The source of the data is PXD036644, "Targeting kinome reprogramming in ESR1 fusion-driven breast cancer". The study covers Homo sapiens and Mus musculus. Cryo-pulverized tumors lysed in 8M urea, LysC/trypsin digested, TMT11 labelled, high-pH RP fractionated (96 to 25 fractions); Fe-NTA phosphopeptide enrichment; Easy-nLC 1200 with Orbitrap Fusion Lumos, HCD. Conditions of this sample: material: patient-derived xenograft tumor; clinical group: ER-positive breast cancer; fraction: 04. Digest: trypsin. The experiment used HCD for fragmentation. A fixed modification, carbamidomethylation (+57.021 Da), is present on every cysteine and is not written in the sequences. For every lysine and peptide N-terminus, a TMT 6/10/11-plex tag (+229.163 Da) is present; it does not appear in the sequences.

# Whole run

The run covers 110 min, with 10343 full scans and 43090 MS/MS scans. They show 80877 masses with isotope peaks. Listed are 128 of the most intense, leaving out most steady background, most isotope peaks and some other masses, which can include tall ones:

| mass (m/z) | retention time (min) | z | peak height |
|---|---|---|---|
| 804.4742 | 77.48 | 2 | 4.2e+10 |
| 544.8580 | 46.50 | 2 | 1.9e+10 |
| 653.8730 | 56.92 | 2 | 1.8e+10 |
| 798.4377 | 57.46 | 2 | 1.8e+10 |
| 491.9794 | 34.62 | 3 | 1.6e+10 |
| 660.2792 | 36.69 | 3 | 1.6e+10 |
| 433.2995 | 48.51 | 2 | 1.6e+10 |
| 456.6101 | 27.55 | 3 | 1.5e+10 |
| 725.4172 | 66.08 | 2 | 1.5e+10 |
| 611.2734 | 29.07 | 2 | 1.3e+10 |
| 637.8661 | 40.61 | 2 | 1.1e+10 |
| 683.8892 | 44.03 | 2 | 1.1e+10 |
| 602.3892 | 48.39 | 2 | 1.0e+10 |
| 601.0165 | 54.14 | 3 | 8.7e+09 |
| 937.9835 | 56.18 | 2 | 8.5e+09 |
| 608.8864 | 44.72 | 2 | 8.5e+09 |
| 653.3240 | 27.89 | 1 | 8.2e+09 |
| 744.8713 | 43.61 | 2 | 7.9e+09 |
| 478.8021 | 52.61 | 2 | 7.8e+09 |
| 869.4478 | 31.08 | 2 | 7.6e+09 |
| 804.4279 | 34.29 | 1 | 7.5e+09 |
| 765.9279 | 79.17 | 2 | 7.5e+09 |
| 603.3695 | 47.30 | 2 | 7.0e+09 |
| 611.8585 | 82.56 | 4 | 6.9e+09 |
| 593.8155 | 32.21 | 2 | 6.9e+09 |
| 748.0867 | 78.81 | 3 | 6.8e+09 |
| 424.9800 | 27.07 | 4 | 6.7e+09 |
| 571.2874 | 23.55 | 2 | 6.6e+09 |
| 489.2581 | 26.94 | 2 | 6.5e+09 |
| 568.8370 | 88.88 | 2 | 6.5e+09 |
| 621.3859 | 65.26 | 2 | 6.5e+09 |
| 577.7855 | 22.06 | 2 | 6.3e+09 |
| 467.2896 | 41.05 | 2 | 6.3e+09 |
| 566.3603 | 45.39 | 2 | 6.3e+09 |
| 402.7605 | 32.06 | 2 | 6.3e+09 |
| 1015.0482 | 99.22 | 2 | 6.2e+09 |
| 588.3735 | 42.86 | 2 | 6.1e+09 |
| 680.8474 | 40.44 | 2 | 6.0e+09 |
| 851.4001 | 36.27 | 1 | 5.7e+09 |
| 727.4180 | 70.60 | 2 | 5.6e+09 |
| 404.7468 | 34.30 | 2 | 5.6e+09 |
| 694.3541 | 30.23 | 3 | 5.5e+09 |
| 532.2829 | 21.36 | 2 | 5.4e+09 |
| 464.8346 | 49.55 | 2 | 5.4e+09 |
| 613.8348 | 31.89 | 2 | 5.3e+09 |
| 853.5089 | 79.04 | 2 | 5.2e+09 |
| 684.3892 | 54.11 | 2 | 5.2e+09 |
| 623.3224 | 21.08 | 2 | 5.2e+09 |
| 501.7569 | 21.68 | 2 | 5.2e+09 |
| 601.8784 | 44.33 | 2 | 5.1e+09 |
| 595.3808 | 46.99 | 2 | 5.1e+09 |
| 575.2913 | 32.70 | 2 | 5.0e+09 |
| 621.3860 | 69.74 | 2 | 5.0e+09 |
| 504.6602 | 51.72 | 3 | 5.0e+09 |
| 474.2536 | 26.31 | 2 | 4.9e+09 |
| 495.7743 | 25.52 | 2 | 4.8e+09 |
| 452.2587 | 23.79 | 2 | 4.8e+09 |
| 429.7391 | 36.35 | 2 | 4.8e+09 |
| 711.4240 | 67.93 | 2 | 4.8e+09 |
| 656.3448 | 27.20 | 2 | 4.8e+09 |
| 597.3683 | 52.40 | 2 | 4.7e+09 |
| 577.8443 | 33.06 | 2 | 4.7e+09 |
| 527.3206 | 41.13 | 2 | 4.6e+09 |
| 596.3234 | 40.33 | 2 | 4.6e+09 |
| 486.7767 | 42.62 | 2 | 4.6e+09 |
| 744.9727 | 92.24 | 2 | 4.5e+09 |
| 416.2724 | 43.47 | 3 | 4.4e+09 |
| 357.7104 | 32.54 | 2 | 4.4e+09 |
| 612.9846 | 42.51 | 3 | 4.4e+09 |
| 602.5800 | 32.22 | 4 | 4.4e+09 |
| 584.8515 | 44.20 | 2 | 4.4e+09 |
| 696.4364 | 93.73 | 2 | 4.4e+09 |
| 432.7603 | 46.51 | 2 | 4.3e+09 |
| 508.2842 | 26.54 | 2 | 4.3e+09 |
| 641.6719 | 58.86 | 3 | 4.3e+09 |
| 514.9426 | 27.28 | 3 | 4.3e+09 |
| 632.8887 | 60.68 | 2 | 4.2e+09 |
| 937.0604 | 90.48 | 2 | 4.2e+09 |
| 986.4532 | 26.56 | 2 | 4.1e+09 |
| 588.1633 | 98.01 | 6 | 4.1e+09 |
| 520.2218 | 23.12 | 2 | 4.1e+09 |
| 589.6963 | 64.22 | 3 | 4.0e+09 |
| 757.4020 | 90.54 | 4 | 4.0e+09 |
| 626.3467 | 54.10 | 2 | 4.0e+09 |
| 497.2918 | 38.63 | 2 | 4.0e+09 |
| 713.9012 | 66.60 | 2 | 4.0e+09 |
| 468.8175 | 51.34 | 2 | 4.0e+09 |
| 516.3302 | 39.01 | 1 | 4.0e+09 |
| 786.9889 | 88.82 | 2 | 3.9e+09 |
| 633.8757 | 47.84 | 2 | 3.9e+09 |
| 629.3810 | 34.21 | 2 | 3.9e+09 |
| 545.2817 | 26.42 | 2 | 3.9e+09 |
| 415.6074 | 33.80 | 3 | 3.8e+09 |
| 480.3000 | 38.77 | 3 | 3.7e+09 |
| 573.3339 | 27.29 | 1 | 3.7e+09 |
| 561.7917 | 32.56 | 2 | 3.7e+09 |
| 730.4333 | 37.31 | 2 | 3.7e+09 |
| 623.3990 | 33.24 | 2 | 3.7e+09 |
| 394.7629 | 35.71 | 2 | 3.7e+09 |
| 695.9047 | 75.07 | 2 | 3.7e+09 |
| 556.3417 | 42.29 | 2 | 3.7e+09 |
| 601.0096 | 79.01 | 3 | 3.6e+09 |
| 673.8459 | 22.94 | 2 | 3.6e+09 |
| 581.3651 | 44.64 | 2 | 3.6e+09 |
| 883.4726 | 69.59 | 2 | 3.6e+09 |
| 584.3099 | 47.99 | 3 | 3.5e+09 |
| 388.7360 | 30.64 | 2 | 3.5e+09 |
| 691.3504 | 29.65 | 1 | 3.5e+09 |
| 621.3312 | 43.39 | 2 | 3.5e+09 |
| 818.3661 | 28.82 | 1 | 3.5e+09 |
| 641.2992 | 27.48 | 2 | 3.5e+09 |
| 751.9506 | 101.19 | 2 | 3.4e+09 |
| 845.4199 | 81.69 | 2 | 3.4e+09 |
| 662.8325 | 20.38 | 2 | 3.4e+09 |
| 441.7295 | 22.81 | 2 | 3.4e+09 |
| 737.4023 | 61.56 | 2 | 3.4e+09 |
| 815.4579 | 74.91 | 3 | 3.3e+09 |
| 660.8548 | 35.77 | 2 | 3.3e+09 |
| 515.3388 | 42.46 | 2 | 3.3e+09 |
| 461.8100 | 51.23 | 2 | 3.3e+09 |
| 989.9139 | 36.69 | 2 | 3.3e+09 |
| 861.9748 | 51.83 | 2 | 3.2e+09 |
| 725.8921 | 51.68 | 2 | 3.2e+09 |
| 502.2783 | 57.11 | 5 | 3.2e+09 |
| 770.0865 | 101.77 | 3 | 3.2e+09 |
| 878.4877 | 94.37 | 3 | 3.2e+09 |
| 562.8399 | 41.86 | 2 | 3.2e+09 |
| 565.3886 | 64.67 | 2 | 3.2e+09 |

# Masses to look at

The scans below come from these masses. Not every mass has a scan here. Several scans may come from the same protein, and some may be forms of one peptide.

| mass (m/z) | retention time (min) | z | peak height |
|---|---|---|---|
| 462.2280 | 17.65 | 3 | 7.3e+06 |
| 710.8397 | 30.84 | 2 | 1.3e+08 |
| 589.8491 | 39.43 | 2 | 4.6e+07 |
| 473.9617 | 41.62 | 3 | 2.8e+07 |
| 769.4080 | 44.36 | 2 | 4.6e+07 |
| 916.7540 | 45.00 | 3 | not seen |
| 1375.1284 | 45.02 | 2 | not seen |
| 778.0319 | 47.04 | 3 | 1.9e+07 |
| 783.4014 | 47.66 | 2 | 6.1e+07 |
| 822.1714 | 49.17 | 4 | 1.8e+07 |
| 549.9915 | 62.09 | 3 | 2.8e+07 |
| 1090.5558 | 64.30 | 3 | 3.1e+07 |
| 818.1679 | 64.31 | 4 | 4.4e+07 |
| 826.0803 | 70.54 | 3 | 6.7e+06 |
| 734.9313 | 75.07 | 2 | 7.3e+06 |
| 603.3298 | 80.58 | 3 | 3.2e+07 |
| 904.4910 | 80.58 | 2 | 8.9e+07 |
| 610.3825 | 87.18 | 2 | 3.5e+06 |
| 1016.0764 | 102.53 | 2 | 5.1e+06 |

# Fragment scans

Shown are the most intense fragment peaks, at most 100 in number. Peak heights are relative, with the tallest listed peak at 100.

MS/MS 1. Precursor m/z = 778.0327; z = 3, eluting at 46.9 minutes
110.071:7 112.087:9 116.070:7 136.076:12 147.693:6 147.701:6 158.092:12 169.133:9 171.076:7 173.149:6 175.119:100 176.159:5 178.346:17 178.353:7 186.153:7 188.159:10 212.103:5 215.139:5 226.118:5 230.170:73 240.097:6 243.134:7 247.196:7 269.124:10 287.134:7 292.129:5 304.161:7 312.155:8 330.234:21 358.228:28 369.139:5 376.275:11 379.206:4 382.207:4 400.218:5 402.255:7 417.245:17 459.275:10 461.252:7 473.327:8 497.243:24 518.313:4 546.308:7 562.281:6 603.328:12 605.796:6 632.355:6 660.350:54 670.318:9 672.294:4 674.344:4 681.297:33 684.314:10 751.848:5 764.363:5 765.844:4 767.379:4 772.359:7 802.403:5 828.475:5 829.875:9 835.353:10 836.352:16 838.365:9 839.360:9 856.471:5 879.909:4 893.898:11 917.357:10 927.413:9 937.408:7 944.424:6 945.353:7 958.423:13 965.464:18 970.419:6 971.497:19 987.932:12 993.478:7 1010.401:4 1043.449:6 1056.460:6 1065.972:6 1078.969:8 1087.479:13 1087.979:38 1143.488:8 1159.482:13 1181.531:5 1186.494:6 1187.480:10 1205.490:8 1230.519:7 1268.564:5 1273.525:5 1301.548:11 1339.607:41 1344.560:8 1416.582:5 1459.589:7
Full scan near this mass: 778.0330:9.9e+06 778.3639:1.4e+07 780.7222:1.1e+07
Putative IDs: {"QTSGGPVDASSEYQQELER plus a sodium ion in place of a proton (+21.982 Da), site not determined": "90%"}
Protein: ATP synthase peripheral stalk subunit F6, mitochondrial (ATP5PF, P18859, Homo sapiens)
Labelled peaks: y1 at 175.119, y2 at 304.161, y3 at 417.245, y5 at 674.344, y6 at 802.403, y7 at 965.464, y9 at 1181.531, y10 at 1268.564, y11 at 1339.607, y16 2+ at 893.898, y17 2+ at 937.408, y18 2+ at 987.932, b1 at 358.228, b2 at 459.275, b3 at 546.308, b4 at 603.328, b5 at 660.350, b7 at 856.471, b8 at 993.478, y1-NH3 at 158.092, y2-NH3 at 287.134, y3-NH3 at 400.218, y12-NH3 at 1459.589, a1 at 330.234, a3 at 518.313, a5 at 632.355, a7 at 828.475, precursor-NH3 3+ at 772.359, int GGP at 212.103, immonium R-NH3 at 112.087, immonium Y at 136.076, cleaved tag at 230.170

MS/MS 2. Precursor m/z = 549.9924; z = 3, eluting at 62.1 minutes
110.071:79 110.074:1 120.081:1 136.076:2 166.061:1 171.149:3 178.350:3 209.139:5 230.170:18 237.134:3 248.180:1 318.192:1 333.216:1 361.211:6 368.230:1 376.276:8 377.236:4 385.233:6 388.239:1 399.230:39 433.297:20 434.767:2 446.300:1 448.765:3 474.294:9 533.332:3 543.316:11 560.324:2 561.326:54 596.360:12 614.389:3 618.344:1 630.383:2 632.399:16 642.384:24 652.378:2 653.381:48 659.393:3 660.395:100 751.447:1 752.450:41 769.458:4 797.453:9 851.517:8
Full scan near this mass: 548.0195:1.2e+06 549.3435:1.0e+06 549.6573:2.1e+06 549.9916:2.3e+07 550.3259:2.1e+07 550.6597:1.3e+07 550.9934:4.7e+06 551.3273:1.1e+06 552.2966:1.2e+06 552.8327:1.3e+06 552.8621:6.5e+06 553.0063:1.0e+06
Putative IDs: {"MLSVHVVGYGK": "99%"}
Protein: Nardilysin (NRDC, O43847, Homo sapiens)
Labelled peaks: y1 at 376.276, y2 at 433.297, y3 at 596.360, y4 at 653.381, y5 at 752.450, y6 at 851.517, b1 at 361.211, b2 at 474.294, b3 at 561.326, b4 at 660.395, b5 at 797.453, b5 2+ at 399.230, b6 2+ at 448.765, b3-H2O at 543.316, b4-H2O at 642.384, a1 at 333.216, a2 at 446.300, a3 at 533.332, a4 at 632.399, a5 at 769.458, int VH-CO at 209.139, int VH at 237.134, immonium H at 110.071, immonium Y at 136.076, cleaved tag at 230.170

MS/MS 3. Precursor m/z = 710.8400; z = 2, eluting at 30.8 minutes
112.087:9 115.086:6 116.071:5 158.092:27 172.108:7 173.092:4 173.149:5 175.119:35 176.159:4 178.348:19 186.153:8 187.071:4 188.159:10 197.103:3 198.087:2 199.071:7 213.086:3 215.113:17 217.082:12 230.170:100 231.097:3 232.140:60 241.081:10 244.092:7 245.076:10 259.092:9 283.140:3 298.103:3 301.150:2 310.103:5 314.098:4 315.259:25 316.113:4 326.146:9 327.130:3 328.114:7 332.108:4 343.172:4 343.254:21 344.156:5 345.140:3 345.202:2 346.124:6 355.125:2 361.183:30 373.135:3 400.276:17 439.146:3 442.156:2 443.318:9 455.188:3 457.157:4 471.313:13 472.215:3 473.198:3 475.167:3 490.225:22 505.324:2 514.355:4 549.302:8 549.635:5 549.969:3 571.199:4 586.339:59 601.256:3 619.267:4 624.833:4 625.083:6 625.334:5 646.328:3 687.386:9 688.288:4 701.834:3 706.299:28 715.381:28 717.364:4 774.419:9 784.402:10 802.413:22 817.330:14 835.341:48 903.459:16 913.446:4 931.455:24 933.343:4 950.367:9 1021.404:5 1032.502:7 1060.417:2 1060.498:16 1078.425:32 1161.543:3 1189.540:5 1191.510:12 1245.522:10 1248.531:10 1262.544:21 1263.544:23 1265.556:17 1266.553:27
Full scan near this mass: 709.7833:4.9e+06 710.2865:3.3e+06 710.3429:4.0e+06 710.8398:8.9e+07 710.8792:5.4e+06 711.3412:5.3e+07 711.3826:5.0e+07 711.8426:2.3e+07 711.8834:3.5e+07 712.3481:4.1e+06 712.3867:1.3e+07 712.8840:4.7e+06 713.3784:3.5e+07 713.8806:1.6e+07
Putative IDs: {"LGADESEEEGR": "99%"}
Protein: Nardilysin (NRDC, O43847, Homo sapiens)
Labelled peaks: y1 at 175.119, y2 at 232.140, y3 at 361.183, y4 at 490.225, y5 at 619.267, y6 at 706.299, y7 at 835.341, y8 at 950.367, y9 at 1021.404, y10 at 1078.425, b1 at 343.254, b2 at 400.276, b3 at 471.313, b4 at 586.339, b5 at 715.381, b6 at 802.413, b7 at 931.455, b8 at 1060.498, b9 at 1189.540, y1-NH3 at 158.092, y2-NH3 at 215.113, y3-H2O at 343.172, y3-NH3 at 344.156, y4-H2O at 472.215, y4-NH3 at 473.198, y5-H2O at 601.256, y6-H2O at 688.288, y6-NH3 2+ at 345.140, y7-H2O at 817.330, y8-NH3 at 933.343, y10-H2O at 1060.417, b6-H2O at 784.402, b7-H2O at 913.446, a1 at 315.259, a3 at 443.318, a5 at 687.386, a6 at 774.419, a7 at 903.459, a8 at 1032.502, a9 at 1161.543, precursor-H2O 2+ at 701.834, int AD at 187.071, int ES-H2O at 199.071, int ES at 217.082, int EE-CO at 231.097, int EE-H2O at 241.081, int GAD at 244.092, int DE at 245.076, int EE at 259.092, int ADE-H2O at 298.103, int DES-H2O at 314.098, int ADE at 316.113, int ESE-H2O at 328.114, int DES at 332.108, int ESE at 346.124, int GADE at 373.135, int ESEE at 475.167, immonium R-NH3 at 112.087, cleaved tag at 230.170

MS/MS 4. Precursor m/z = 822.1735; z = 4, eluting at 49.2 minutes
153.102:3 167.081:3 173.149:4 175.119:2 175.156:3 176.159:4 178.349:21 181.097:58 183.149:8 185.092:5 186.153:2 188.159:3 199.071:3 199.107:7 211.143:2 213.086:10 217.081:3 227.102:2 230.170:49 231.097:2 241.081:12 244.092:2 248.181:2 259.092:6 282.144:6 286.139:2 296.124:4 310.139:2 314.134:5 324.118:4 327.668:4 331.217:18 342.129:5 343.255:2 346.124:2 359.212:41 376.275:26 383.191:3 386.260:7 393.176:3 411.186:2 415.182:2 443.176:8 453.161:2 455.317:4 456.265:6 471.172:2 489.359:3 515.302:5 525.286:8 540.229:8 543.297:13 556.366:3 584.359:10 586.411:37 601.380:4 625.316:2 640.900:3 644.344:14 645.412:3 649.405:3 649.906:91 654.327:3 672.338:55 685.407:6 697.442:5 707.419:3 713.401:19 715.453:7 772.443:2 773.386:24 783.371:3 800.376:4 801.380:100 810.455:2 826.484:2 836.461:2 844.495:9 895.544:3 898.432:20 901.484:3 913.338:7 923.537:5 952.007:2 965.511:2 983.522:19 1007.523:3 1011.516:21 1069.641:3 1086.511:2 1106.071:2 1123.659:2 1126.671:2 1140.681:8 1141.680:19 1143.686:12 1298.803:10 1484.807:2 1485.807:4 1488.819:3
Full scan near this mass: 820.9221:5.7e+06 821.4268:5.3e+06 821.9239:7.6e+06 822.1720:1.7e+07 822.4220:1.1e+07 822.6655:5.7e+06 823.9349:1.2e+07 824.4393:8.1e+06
Putative IDs: {"EPSEEPLPM(+15.99)ETEEEDPKEEPIK": "90%"}
Protein: Transcription elongation regulator 1 (TCERG1, O14776, Homo sapiens)
Labelled peaks: y1 at 376.275, y2 at 489.359, y3 at 586.411, y4 at 715.453, y5 at 844.495, y6 2+ at 601.380, y7 at 1298.803, y7 2+ at 649.906, y8 2+ at 707.419, y10 2+ at 836.461, b1 at 359.212, b2 at 456.265, b3 at 543.297, b4 at 672.338, b5 at 801.380, b6 at 898.432, b7 at 1011.516, y4-H2O at 697.442, y5-H2O at 826.484, y7-H2O 2+ at 640.900, y13-NH3 2+ at 1007.523, b3-H2O at 525.286, b4-H2O at 654.327, b5-H2O at 783.371, a1 at 331.217, a3 at 515.302, a4 at 644.344, a5 at 773.386, a7 at 983.522, int PS-H2O at 167.081, int PL-CO at 183.149, int PS at 185.092, int SE-H2O at 199.071, int EP-CO at 199.107, int PL at 211.143, int DP at 213.086, int SE at 217.081, int EP at 227.102, int ET at 231.097, int EE-H2O at 241.081, int EE at 259.092, int PSE-H2O at 296.124, int PSE at 314.134, int EDP-H2O at 324.118, int EDP at 342.129, int SEE at 346.124, int PSEE at 443.176, int PK at 455.317, int EEDP at 471.172, int PSEEP at 540.229, int PKE at 584.359, int PKEE at 713.401, int PKEEP at 810.455, int PKEEPI at 923.537, cleaved tag at 230.170

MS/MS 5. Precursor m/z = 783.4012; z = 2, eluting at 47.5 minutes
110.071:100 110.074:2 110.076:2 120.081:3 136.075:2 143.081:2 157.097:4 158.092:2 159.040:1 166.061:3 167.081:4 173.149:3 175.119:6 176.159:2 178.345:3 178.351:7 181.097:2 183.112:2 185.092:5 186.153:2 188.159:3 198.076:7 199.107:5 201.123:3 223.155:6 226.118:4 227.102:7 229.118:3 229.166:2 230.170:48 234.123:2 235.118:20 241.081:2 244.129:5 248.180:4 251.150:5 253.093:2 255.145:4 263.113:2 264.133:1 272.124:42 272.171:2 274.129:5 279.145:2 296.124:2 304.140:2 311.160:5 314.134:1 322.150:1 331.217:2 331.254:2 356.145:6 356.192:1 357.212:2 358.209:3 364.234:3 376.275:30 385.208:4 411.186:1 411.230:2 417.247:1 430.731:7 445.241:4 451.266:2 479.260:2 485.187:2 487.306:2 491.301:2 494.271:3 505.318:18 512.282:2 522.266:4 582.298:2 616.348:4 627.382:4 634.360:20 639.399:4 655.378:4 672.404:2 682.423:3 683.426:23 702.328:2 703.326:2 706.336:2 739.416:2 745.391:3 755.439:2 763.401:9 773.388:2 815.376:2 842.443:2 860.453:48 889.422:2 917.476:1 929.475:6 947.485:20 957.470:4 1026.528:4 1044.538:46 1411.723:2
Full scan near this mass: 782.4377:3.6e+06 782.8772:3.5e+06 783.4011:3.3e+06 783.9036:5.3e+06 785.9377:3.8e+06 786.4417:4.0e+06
Putative IDs: none found

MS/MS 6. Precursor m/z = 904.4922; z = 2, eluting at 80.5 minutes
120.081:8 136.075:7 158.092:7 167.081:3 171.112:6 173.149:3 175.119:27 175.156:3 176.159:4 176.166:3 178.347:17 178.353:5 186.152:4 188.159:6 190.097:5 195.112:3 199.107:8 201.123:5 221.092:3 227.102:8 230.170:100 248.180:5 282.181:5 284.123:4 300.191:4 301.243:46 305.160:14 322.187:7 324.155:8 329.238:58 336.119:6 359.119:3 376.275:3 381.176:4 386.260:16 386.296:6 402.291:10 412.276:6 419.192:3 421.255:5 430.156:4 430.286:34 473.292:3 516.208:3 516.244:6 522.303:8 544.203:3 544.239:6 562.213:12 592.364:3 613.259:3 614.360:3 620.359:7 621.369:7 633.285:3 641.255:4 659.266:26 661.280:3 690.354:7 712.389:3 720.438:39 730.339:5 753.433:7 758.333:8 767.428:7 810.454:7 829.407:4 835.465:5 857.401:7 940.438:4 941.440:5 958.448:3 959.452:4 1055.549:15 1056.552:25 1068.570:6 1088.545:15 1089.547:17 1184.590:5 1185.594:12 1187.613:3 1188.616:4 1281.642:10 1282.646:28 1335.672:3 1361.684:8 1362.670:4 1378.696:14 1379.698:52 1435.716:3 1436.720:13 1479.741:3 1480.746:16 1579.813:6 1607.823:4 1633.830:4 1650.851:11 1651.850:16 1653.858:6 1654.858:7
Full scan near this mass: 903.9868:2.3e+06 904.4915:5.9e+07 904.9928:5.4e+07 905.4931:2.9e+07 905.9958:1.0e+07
Putative IDs: {"VTPPEGYDVVTVFR": "99%"}
Protein: PDZ and LIM domain protein 1 (Pdlim1, O70400, Mus musculus)
Labelled peaks: y1 at 175.119, y2 at 322.187, y3 at 421.255, y4 at 522.303, y5 at 621.369, y6 at 720.438, y7 at 835.465, y9 at 1055.549, y10 at 1184.590, y11 at 1281.642, y12 at 1378.696, y13 at 1479.741, b1 at 329.238, b2 at 430.286, b5 at 753.433, b6 at 810.454, b8 at 1088.545, b9 at 1187.613, y1-NH3 at 158.092, y2-NH3 at 305.160, b2-H2O at 412.276, a1 at 301.243, a2 at 402.291, int VVT-H2O at 282.181, int PEG at 284.123, int VVT at 300.191, int PPE at 324.155, int GYD at 336.119, int PPEG at 381.176, int PPEGY at 544.239, int PEGYD at 562.213, int PPEGYD at 659.266, int PEGYDV at 661.280, immonium F at 120.081, immonium Y at 136.075, cleaved tag at 230.170, b8 M+1 at 1089.547

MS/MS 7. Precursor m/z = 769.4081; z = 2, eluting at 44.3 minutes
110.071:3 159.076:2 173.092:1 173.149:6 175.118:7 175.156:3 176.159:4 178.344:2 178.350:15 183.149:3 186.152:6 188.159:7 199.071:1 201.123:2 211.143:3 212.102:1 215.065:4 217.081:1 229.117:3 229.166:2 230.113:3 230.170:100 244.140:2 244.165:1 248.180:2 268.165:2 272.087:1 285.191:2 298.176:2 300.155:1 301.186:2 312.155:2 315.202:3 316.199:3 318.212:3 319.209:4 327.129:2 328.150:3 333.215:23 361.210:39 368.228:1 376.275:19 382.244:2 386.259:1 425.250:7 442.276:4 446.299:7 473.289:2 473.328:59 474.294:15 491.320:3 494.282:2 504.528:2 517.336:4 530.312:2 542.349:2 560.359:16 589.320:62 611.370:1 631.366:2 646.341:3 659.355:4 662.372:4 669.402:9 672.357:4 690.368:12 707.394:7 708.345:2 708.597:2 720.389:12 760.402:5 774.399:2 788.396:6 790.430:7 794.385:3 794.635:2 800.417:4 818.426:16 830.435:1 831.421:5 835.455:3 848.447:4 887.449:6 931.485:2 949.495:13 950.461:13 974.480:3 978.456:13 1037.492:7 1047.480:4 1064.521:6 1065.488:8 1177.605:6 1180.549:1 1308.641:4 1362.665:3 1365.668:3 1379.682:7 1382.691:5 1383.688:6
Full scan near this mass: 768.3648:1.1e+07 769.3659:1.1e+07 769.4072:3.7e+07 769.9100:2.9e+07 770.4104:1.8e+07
Putative IDs: {"MLDTQCSPK": "99%"}
Protein: Brefeldin A-inhibited guanine nucleotide-exchange protein 3 (ARFGEF3, Q5TH69, Homo sapiens)
Labelled peaks: y1 at 376.275, y2 at 473.328, y3 at 560.359, y4 at 720.389, y5 at 848.447, y6 at 949.495, y7 at 1064.521, y8 at 1177.605, b1 at 361.210, b2 at 474.294, b3 at 589.320, b4 at 690.368, b5 at 818.426, b6 at 978.456, b7 at 1065.488, y3-H2O at 542.349, y5-H2O at 830.435, y5-NH3 at 831.421, y6-H2O at 931.485, b4-H2O at 672.357, b5-H2O at 800.417, b7-H2O at 1047.480, a1 at 333.215, a2 at 446.299, a4 at 662.372, a5 at 790.430, a6 at 950.461, a7 at 1037.492, precursor-H2O 2+ at 760.402, int DT-H2O at 199.071, int LD-CO at 201.123, int TQ-H2O at 212.102, int DT at 217.081, int LD at 229.117, int TQ at 230.113, cleaved tag at 230.170

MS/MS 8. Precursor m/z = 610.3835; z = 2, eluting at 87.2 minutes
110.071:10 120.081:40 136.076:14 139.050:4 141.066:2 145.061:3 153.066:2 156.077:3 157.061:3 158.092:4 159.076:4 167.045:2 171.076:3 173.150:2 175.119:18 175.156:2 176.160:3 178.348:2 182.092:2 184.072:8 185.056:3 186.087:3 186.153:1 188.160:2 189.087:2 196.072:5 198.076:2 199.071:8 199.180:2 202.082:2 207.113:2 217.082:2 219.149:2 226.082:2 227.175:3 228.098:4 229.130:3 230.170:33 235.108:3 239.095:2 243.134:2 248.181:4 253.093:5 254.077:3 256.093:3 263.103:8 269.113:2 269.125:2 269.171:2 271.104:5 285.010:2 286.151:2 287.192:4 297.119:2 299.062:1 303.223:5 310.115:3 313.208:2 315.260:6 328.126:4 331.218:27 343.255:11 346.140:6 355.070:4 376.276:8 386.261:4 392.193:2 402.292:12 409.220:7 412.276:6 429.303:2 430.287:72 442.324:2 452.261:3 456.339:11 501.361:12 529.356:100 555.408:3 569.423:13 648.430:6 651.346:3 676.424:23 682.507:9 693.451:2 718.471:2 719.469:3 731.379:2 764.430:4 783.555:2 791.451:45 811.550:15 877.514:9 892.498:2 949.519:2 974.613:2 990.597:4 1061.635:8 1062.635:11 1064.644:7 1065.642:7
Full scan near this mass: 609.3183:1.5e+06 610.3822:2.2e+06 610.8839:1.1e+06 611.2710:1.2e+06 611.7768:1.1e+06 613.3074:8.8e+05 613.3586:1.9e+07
Putative IDs: {"LLILEYAR": "99%"}
Protein: Nardilysin (NRDC, O43847, Homo sapiens)
Labelled peaks: y1 at 175.119, y3 at 409.220, y5 at 651.346, y6 at 764.430, y7 at 877.514, b1 at 343.255, b2 at 456.339, b3 at 569.423, b4 at 682.507, b5 at 811.550, b6 at 974.613, y1-NH3 at 158.092, y2-NH3 at 229.130, y3-NH3 at 392.193, a1 at 315.260, a5 at 783.555, immonium Y at 136.076, cleaved tag at 230.170

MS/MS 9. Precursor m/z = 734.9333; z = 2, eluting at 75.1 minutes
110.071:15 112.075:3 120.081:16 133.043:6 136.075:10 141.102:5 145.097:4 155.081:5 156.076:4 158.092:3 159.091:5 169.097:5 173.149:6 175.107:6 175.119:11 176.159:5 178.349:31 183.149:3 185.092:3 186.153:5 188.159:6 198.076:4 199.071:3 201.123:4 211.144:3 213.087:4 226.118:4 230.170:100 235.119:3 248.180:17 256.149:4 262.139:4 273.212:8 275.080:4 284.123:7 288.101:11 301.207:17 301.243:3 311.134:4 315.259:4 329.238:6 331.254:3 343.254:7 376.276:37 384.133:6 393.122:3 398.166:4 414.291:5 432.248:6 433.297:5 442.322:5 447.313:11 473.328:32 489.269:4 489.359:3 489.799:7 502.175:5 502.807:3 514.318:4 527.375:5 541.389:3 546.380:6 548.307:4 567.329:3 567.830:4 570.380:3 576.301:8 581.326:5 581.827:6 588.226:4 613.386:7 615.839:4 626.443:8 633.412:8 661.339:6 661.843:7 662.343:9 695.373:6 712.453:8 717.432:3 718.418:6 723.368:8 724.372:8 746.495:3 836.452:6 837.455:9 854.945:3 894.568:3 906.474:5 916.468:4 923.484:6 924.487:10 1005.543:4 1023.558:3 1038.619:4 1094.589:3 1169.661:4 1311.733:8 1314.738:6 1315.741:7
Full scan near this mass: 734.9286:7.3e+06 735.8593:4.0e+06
Putative IDs: {"AMGSFLSVAK": "99%"}
Protein: Cytosol aminopeptidase (LAP3, P28838, Homo sapiens)
Labelled peaks: y1 at 376.276, y2 at 447.313, y3 at 546.380, y4 at 633.412, y5 at 746.495, b1 at 301.207, b2 at 432.248, b3 at 489.269, b4 at 576.301, b5 at 723.368, b6 at 836.452, b7 at 923.484, a1 at 273.212, a4 at 548.307, a5 at 695.373, immonium F at 120.081, cleaved tag at 230.170

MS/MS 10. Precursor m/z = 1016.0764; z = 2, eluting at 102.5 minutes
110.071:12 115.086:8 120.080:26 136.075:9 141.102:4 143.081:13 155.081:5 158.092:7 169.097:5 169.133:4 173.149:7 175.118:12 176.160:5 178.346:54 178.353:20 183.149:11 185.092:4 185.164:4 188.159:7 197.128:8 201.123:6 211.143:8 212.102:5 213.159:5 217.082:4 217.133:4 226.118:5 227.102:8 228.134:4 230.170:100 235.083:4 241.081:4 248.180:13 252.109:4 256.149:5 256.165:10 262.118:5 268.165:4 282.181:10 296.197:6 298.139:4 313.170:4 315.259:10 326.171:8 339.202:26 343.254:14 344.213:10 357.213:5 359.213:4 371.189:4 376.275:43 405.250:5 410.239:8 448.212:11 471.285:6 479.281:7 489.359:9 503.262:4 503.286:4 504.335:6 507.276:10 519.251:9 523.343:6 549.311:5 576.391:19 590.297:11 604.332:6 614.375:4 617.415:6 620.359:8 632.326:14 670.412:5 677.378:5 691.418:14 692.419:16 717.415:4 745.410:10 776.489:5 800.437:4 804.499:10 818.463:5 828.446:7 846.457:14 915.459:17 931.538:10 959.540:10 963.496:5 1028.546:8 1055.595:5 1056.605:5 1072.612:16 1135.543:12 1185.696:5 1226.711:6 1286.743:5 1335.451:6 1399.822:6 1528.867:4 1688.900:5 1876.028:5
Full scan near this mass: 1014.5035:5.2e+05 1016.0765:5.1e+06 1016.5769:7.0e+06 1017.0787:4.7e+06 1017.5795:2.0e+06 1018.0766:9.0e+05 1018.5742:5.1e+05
Putative IDs: {"LCELTIPLAIENFLR": "99%"}
Protein: Glutathione S-transferase C-terminal domain-containing protein (GSTCD, Q8NEC7, Homo sapiens)
Labelled peaks: y1 at 175.118, y4 at 549.311, y9 at 1072.612, y10 at 1185.696, y11 at 1286.743, y12 at 1399.822, y13 at 1528.867, y14 at 1688.900, b1 at 343.254, b2 at 503.286, b3 at 632.326, b4 at 745.410, b5 at 846.457, b6 at 959.540, y1-NH3 at 158.092, y8-H2O 2+ at 479.281, y9-NH3 at 1055.595, y12-H2O 2+ at 691.418, b5-H2O at 828.446, a1 at 315.259, a3 at 604.332, a4 at 717.415, a5 at 818.463, int PLA at 282.181, immonium F at 120.080, cleaved tag at 230.170, y9-NH3 M+1 at 1056.605

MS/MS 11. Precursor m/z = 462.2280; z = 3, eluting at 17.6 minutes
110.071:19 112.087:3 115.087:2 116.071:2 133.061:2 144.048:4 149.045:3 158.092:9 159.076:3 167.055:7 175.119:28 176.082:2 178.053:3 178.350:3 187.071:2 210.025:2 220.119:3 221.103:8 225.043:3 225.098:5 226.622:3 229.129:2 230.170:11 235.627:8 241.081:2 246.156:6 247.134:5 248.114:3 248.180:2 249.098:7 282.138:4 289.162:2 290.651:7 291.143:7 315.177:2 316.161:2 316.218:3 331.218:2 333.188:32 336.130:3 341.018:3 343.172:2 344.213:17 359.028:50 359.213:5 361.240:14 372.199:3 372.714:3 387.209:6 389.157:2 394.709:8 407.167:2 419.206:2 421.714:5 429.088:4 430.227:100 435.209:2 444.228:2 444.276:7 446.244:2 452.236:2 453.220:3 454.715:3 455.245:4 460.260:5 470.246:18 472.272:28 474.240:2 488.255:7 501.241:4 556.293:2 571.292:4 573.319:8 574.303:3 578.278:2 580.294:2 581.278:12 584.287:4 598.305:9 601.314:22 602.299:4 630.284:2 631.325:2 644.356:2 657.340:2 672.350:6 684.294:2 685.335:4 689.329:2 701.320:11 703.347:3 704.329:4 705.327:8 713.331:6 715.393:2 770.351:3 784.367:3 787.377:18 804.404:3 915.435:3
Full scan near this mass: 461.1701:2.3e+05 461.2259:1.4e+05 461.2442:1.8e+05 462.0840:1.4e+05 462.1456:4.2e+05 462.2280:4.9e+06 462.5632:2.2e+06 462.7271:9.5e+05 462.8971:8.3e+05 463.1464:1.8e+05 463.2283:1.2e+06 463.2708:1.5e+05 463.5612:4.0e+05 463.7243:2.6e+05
Putative IDs: {"NQEADQHSAR": "99%"}
Protein: Brefeldin A-inhibited guanine nucleotide-exchange protein 3 (ARFGEF3, Q5TH69, Homo sapiens)
Labelled peaks: y1 at 175.119, y2 at 246.156, y3 at 333.188, y4 at 470.246, y4 2+ at 235.627, y5 at 598.305, y6 at 713.331, y7 at 784.367, b1 at 344.213, b2 at 472.272, b3 at 601.314, b4 at 672.350, b5 at 787.377, b6 at 915.435, y1-NH3 at 158.092, y2-NH3 at 229.129, y3-H2O at 315.177, y3-NH3 at 316.161, y4-H2O at 452.236, y4-NH3 at 453.220, y4-H2O 2+ at 226.622, y5-H2O at 580.294, y5-NH3 at 581.278, y5-H2O 2+ at 290.651, y5-NH3 2+ at 291.143, b2-NH3 at 455.245, b3-NH3 at 584.287, b5-NH3 at 770.351, a1 at 316.218, a2 at 444.276, a3 at 573.319, a4 at 644.356, int SA at 159.076, int AD at 187.071, int HS at 225.098, immonium H at 110.071, immonium R-NH3 at 112.087, cleaved tag at 230.170

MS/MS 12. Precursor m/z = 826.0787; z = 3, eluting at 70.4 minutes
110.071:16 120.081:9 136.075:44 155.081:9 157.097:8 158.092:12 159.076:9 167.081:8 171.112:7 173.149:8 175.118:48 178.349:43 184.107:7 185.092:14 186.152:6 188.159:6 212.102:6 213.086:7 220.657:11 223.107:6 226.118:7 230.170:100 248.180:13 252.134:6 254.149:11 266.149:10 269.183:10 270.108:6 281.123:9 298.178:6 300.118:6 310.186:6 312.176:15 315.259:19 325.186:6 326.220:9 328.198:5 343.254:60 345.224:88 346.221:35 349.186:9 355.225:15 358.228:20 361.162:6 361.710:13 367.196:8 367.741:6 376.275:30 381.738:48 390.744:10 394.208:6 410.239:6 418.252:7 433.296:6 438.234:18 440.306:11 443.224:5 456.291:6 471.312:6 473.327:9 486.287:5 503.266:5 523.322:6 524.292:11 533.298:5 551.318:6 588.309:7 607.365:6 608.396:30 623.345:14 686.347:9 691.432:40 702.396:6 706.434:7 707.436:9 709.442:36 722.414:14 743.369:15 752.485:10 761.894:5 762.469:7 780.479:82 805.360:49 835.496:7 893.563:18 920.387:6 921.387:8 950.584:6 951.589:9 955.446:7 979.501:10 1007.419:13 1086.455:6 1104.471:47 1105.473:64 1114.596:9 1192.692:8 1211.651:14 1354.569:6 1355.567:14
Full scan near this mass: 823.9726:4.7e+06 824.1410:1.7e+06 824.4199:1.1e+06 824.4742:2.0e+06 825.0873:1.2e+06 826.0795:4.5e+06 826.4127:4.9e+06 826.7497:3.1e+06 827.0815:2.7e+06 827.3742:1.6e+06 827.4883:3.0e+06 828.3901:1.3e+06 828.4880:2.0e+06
Putative IDs: {"LPPATALGTASYPSDGCGADGLR": "99%"}
Protein: Nucleolar protein 4-like (NOL4L, Q96MY1, Homo sapiens)
Labelled peaks: y1 at 175.118, y3 at 345.224, y5 2+ at 266.149, y6 at 588.309, y8 at 805.360, y9 at 920.387, y10 at 1007.419, y11 at 1104.471, y13 at 1354.569, b1 at 343.254, b2 at 440.306, b4 at 608.396, b5 at 709.442, b6 at 780.479, b7 at 893.563, b8 at 950.584, y1-NH3 at 158.092, y3-NH3 at 328.198, y4-NH3 at 443.224, y11-H2O at 1086.455, b5-H2O at 691.432, b6-H2O at 762.469, a1 at 315.259, a6 at 752.485, int PS-CO at 157.097, int GT at 159.076, int PS-H2O at 167.081, int LG at 171.112, int PS at 185.092, int PSD at 300.118, int PPAT at 367.196, int PPATA at 438.234, int PPATAL at 551.318, immonium Y at 136.075, cleaved tag at 230.170, y11 M+1 at 1105.473

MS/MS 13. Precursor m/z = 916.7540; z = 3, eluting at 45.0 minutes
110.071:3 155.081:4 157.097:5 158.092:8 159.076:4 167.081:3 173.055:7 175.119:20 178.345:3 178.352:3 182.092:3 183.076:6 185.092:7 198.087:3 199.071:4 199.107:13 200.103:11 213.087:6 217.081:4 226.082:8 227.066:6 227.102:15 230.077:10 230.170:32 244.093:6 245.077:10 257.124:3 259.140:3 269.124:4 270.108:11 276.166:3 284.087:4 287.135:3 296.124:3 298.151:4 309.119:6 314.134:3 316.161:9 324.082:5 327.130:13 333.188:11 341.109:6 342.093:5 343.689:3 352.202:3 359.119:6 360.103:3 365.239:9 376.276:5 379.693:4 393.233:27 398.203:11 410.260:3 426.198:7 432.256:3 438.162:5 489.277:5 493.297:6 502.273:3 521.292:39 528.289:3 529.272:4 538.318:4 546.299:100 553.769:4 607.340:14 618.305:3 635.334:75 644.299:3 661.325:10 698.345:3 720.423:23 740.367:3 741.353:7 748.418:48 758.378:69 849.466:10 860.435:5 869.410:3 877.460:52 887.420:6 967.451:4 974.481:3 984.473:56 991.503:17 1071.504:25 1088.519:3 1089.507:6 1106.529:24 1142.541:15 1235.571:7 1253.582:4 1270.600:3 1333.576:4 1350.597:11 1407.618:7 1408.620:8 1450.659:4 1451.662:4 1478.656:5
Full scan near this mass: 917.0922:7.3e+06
Putative IDs: {"YQNLENDEDGAQASPEPDGGVGTR": "99%"}
Protein: Transmembrane protein 134 (TMEM134, Q9H6X4, Homo sapiens)
Labelled peaks: y1 at 175.119, y2 at 276.166, y3 at 333.188, y4 at 432.256, y5 at 489.277, y6 at 546.299, y7 at 661.325, y8 at 758.378, y8 2+ at 379.693, y9 at 887.420, y10 at 984.473, y11 at 1071.504, y12 at 1142.541, y13 at 1270.600, b1 at 393.233, b2 at 521.292, b3 at 635.334, b4 at 748.418, b5 at 877.460, b6 at 991.503, b7 at 1106.529, b8 at 1235.571, b9 at 1350.597, b10 at 1407.618, b11 at 1478.656, y1-NH3 at 158.092, y2-NH3 at 259.140, y3-NH3 at 316.161, y6-H2O at 528.289, y6-NH3 at 529.272, y7-NH3 at 644.299, y8-H2O at 740.367, y8-NH3 at 741.353, y9-H2O at 869.410, y10-NH3 at 967.451, y13-NH3 at 1253.582, b3-NH3 at 618.305, b5-NH3 at 860.435, b6-NH3 at 974.481, b7-H2O at 1088.519, b7-NH3 at 1089.507, b9-NH3 at 1333.576, a1 at 365.239, a2 at 493.297, a3 at 607.340, a4 at 720.423, a5 at 849.466, a11 at 1450.659, int GV at 157.097, int AS at 159.076, int SP-H2O at 167.081, int DG at 173.055, int SP at 185.092, int PE-CO at 199.107, int AQ at 200.103, int PD at 213.087, int DE-CO at 217.081, int EN-H2O at 226.082, int DE-H2O at 227.066, int PE at 227.102, int ND at 230.077, int EN at 244.093, int DE at 245.077, int GAQ at 257.124, int QAS-H2O at 269.124, int PDG at 270.108, int QAS at 287.135, int SPE-H2O at 296.124, int SPE at 314.134, int PDGG at 327.130, int END-H2O at 341.109, int DED-H2O at 342.093, int END at 359.119, int DED at 360.103, int PDGGV at 426.198, cleaved tag at 230.170, b10 M+1 at 1408.620, a11 M+1 at 1451.662

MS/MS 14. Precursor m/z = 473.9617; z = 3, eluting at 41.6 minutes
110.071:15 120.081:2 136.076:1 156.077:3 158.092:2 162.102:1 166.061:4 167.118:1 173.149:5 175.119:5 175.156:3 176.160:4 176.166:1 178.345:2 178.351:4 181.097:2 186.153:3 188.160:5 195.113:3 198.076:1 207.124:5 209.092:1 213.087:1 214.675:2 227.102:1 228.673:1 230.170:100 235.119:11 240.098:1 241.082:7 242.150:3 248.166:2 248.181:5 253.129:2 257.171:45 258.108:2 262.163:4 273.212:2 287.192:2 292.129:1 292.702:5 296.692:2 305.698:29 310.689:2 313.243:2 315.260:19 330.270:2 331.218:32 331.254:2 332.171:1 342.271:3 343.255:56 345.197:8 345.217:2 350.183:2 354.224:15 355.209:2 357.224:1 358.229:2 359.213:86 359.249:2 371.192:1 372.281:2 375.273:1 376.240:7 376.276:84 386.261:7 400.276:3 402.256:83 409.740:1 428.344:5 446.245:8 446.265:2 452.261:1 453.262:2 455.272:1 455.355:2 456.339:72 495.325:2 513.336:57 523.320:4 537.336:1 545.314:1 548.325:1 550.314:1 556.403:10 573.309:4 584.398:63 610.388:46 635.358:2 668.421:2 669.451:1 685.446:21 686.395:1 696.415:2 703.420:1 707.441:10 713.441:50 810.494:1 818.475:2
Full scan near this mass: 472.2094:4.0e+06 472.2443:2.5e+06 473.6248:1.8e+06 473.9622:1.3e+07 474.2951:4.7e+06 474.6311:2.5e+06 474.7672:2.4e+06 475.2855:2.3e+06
Putative IDs: {"IIQEPPHK": "99%"}
Protein: Transcription elongation regulator 1 (TCERG1, O14776, Homo sapiens)
Labelled peaks: y1 at 376.276, y2 at 513.336, y2 2+ at 257.171, y3 at 610.388, y3 2+ at 305.698, y4 at 707.441, y4 2+ at 354.224, b1 at 343.255, b2 at 456.339, b3 at 584.398, b4 at 713.441, b5 at 810.494, y1-NH3 at 359.249, y2-H2O at 495.325, y5-H2O at 818.475, y5-H2O 2+ at 409.740, b4-NH3 at 696.415, a1 at 315.260, a2 at 428.344, a3 at 556.403, a4 at 685.446, int PP-CO at 167.118, int PP at 195.113, int PH-CO at 207.124, int EP-H2O at 209.092, int EP at 227.102, int PH at 235.119, int QE-H2O at 240.098, int IQ at 242.150, int QE at 258.108, int PPH at 332.171, int IQE at 371.192, immonium H at 110.071, cleaved tag at 230.170

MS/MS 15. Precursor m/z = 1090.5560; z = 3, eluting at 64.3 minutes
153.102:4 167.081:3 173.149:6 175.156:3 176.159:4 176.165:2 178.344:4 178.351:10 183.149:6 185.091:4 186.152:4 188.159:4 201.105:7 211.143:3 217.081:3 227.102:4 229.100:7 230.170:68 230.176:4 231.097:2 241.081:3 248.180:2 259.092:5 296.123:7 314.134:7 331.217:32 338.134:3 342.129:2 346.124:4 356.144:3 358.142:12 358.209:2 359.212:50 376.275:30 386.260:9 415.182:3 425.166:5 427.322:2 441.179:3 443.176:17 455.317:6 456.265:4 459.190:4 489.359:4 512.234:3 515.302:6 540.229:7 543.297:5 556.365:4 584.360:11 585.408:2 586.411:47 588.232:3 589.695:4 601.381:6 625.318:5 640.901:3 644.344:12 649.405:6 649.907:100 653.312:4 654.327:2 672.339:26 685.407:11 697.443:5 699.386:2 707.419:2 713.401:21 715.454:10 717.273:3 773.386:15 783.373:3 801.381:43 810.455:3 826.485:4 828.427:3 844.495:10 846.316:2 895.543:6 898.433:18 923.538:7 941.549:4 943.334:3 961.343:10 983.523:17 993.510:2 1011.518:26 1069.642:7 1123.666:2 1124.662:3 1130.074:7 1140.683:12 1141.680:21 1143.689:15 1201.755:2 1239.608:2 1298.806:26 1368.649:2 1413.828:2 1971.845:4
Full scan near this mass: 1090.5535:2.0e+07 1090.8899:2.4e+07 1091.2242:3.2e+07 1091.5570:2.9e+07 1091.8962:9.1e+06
Against scan 4, the neutral mass is about 16.02 Da lighter. Shared peaks include that scan's y2, y3, y4, y5, y6 2+, y7, y7 2+ and y8 2+.
Putative IDs: {"EPSEEPLPMETEEEDPKEEPIK": "99%"}
Protein: Transcription elongation regulator 1 (TCERG1, O14776, Homo sapiens)
Labelled peaks: y1 at 376.275, y2 at 489.359, y3 at 586.411, y4 at 715.454, y5 at 844.495, y6 at 1201.755, y6 2+ at 601.381, y7 at 1298.806, y7 2+ at 649.907, y8 at 1413.828, y8 2+ at 707.419, y15 2+ at 1130.074, b1 at 359.212, b2 at 456.265, b3 at 543.297, b4 at 672.339, b5 at 801.381, b6 at 898.433, b7 at 1011.518, b9 at 1239.608, b10 at 1368.649, b15 at 1971.845, y4-H2O at 697.443, y5-H2O at 826.485, y7-H2O 2+ at 640.901, b4-H2O at 654.327, b5-H2O at 783.373, b7-H2O at 993.510, a1 at 331.217, a3 at 515.302, a4 at 644.344, a5 at 773.386, a7 at 983.523, int PS-H2O at 167.081, int PL-CO at 183.149, int PS at 185.091, int PM-CO at 201.105, int PL at 211.143, int SE at 217.081, int EP at 227.102, int PM at 229.100, int ET at 231.097, int EE-H2O at 241.081, int EE at 259.092, int PSE-H2O at 296.123, int PSE at 314.134, int EEP-H2O at 338.134, int EDP at 342.129, int SEE at 346.124, int EEP at 356.144, int PME at 358.142, int PK-CO at 427.322, int PSEE at 443.176, int PK at 455.317, int PMET at 459.190, int PSEEP at 540.229, int PKE at 584.360, int PMETE at 588.232, int PSEEPL at 653.312, int EDPK at 699.386, int PKEE at 713.401, int PMETEE at 717.273, int PKEEP at 810.455, int PKEEPI at 923.538, cleaved tag at 230.170

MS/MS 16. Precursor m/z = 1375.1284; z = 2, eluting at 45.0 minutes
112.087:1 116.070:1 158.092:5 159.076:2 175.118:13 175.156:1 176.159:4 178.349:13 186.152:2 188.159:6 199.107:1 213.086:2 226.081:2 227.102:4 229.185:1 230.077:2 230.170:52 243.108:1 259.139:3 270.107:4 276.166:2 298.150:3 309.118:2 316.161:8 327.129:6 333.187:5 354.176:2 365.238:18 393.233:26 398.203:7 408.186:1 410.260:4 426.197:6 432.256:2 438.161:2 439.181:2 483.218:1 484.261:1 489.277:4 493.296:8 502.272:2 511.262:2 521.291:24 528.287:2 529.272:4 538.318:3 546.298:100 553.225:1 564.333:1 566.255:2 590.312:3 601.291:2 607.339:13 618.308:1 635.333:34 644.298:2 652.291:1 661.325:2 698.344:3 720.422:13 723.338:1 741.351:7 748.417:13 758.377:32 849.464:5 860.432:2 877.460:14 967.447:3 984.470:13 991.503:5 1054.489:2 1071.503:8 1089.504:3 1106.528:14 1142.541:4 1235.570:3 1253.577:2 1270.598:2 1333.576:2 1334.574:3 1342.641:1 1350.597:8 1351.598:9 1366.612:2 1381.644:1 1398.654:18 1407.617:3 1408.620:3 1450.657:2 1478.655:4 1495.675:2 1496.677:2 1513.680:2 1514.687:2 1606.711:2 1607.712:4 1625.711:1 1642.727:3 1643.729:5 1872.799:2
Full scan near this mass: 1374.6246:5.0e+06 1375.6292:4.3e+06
Putative IDs: {"YQNLENDEDGAQASPEPDGGVGTR as its M+1 isotope": "99%"}
Protein: Transmembrane protein 134 (TMEM134, Q9H6X4, Homo sapiens)
Labelled peaks: y1 at 175.118, y2 at 276.166, y3 at 333.187, y4 at 432.256, y5 at 489.277, y6 at 546.298, y7 at 661.325, y8 at 758.377, y10 at 984.470, y11 at 1071.503, y12 at 1142.541, y13 at 1270.598, y15 at 1398.654, y16 at 1513.680, y17 at 1642.727, b1 at 393.233, b2 at 521.291, b3 at 635.333, b4 at 748.417, b5 at 877.460, b6 at 991.503, b7 at 1106.528, b8 at 1235.570, b9 at 1350.597, b10 at 1407.617, b11 at 1478.655, b12 at 1606.711, y1-NH3 at 158.092, y2-NH3 at 259.139, y3-NH3 at 316.161, y6-H2O at 528.287, y6-NH3 at 529.272, y7-NH3 at 644.298, y8-NH3 at 741.351, y10-NH3 at 967.447, y13-NH3 at 1253.577, y16-H2O at 1495.675, y17-NH3 at 1625.711, b3-NH3 at 618.308, b5-NH3 at 860.432, b7-NH3 at 1089.504, b9-NH3 at 1333.576, a1 at 365.238, a2 at 493.296, a3 at 607.339, a4 at 720.422, a5 at 849.464, a11 at 1450.657, int AS at 159.076, int PE-CO at 199.107, int PD at 213.086, int PE at 227.102, int ND at 230.077, int QN at 243.108, int PDG at 270.107, int PDGG at 327.129, int PDGGV at 426.197, int PEPD at 439.181, int PDGGVG at 483.218, int PEPDGG at 553.225, immonium R-NH3 at 112.087, cleaved tag at 230.170, b9-NH3 M+1 at 1334.574, b9 M+1 at 1351.598, b10 M+1 at 1408.620, y16-H2O M+1 at 1496.677, y16 M+1 at 1514.687, b12 M+1 at 1607.712, y17 M+1 at 1643.729

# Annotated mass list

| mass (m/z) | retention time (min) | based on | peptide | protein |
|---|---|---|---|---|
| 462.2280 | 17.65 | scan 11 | NQEADQHSAR | ARFGEF3 |
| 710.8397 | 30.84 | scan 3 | LGADESEEEGR | NRDC |
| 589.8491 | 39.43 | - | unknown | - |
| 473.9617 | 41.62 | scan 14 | IIQEPPHK | TCERG1 |
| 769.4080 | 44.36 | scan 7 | MLDTQCSPK | ARFGEF3 |
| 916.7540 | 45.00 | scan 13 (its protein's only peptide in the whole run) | YQNLENDEDGAQASPEPDGGVGTR | TMEM134 (rests on one peptide) |
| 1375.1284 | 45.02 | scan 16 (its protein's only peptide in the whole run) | YQNLENDEDGAQASPEPDGGVGTR as its M+1 isotope | TMEM134 (rests on one peptide) |
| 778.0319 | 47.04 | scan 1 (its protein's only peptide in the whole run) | QTSGGPVDASSEYQQELER + a sodium ion in place of a proton (+21.982 Da) (site open) | ATP5PF (rests on one peptide) |
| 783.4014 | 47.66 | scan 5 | unknown | - |
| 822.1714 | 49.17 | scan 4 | EPSEEPLPM(+15.99)ETEEEDPKEEPIK | TCERG1 |
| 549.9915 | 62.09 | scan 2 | MLSVHVVGYGK | NRDC |
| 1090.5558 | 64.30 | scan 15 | EPSEEPLPMETEEEDPKEEPIK | TCERG1 |
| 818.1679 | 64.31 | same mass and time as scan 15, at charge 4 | EPSEEPLPMETEEEDPKEEPIK | TCERG1 |
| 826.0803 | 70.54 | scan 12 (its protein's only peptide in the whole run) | LPPATALGTASYPSDGCGADGLR | NOL4L (rests on one peptide) |
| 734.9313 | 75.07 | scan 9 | AMGSFLSVAK | LAP3 |
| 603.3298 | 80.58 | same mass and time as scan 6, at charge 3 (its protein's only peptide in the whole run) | VTPPEGYDVVTVFR | Pdlim1 (rests on one peptide) |
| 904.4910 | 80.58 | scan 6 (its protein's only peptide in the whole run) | VTPPEGYDVVTVFR | Pdlim1 (rests on one peptide) |
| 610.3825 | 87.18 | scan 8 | LLILEYAR | NRDC |
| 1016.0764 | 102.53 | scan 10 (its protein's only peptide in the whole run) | LCELTIPLAIENFLR | GSTCD (rests on one peptide) |

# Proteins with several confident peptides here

- Scans 2, 3 and 8: 3 peptides of Nardilysin (NRDC, O43847, Homo sapiens). These scans cover residues 81-91, 818-825 and 1082-1092 of its 1151 residues.
- Scans 4, 14 and 15: 2 peptides of Transcription elongation regulator 1 (TCERG1, O14776, Homo sapiens). These scans cover residues 479-500 and 571-578 of its 1098 residues.
- Scans 7 and 11: 2 peptides of Brefeldin A-inhibited guanine nucleotide-exchange protein 3 (ARFGEF3, Q5TH69, Homo sapiens). These scans cover residues 665-674 and 1670-1678 of its 2177 residues.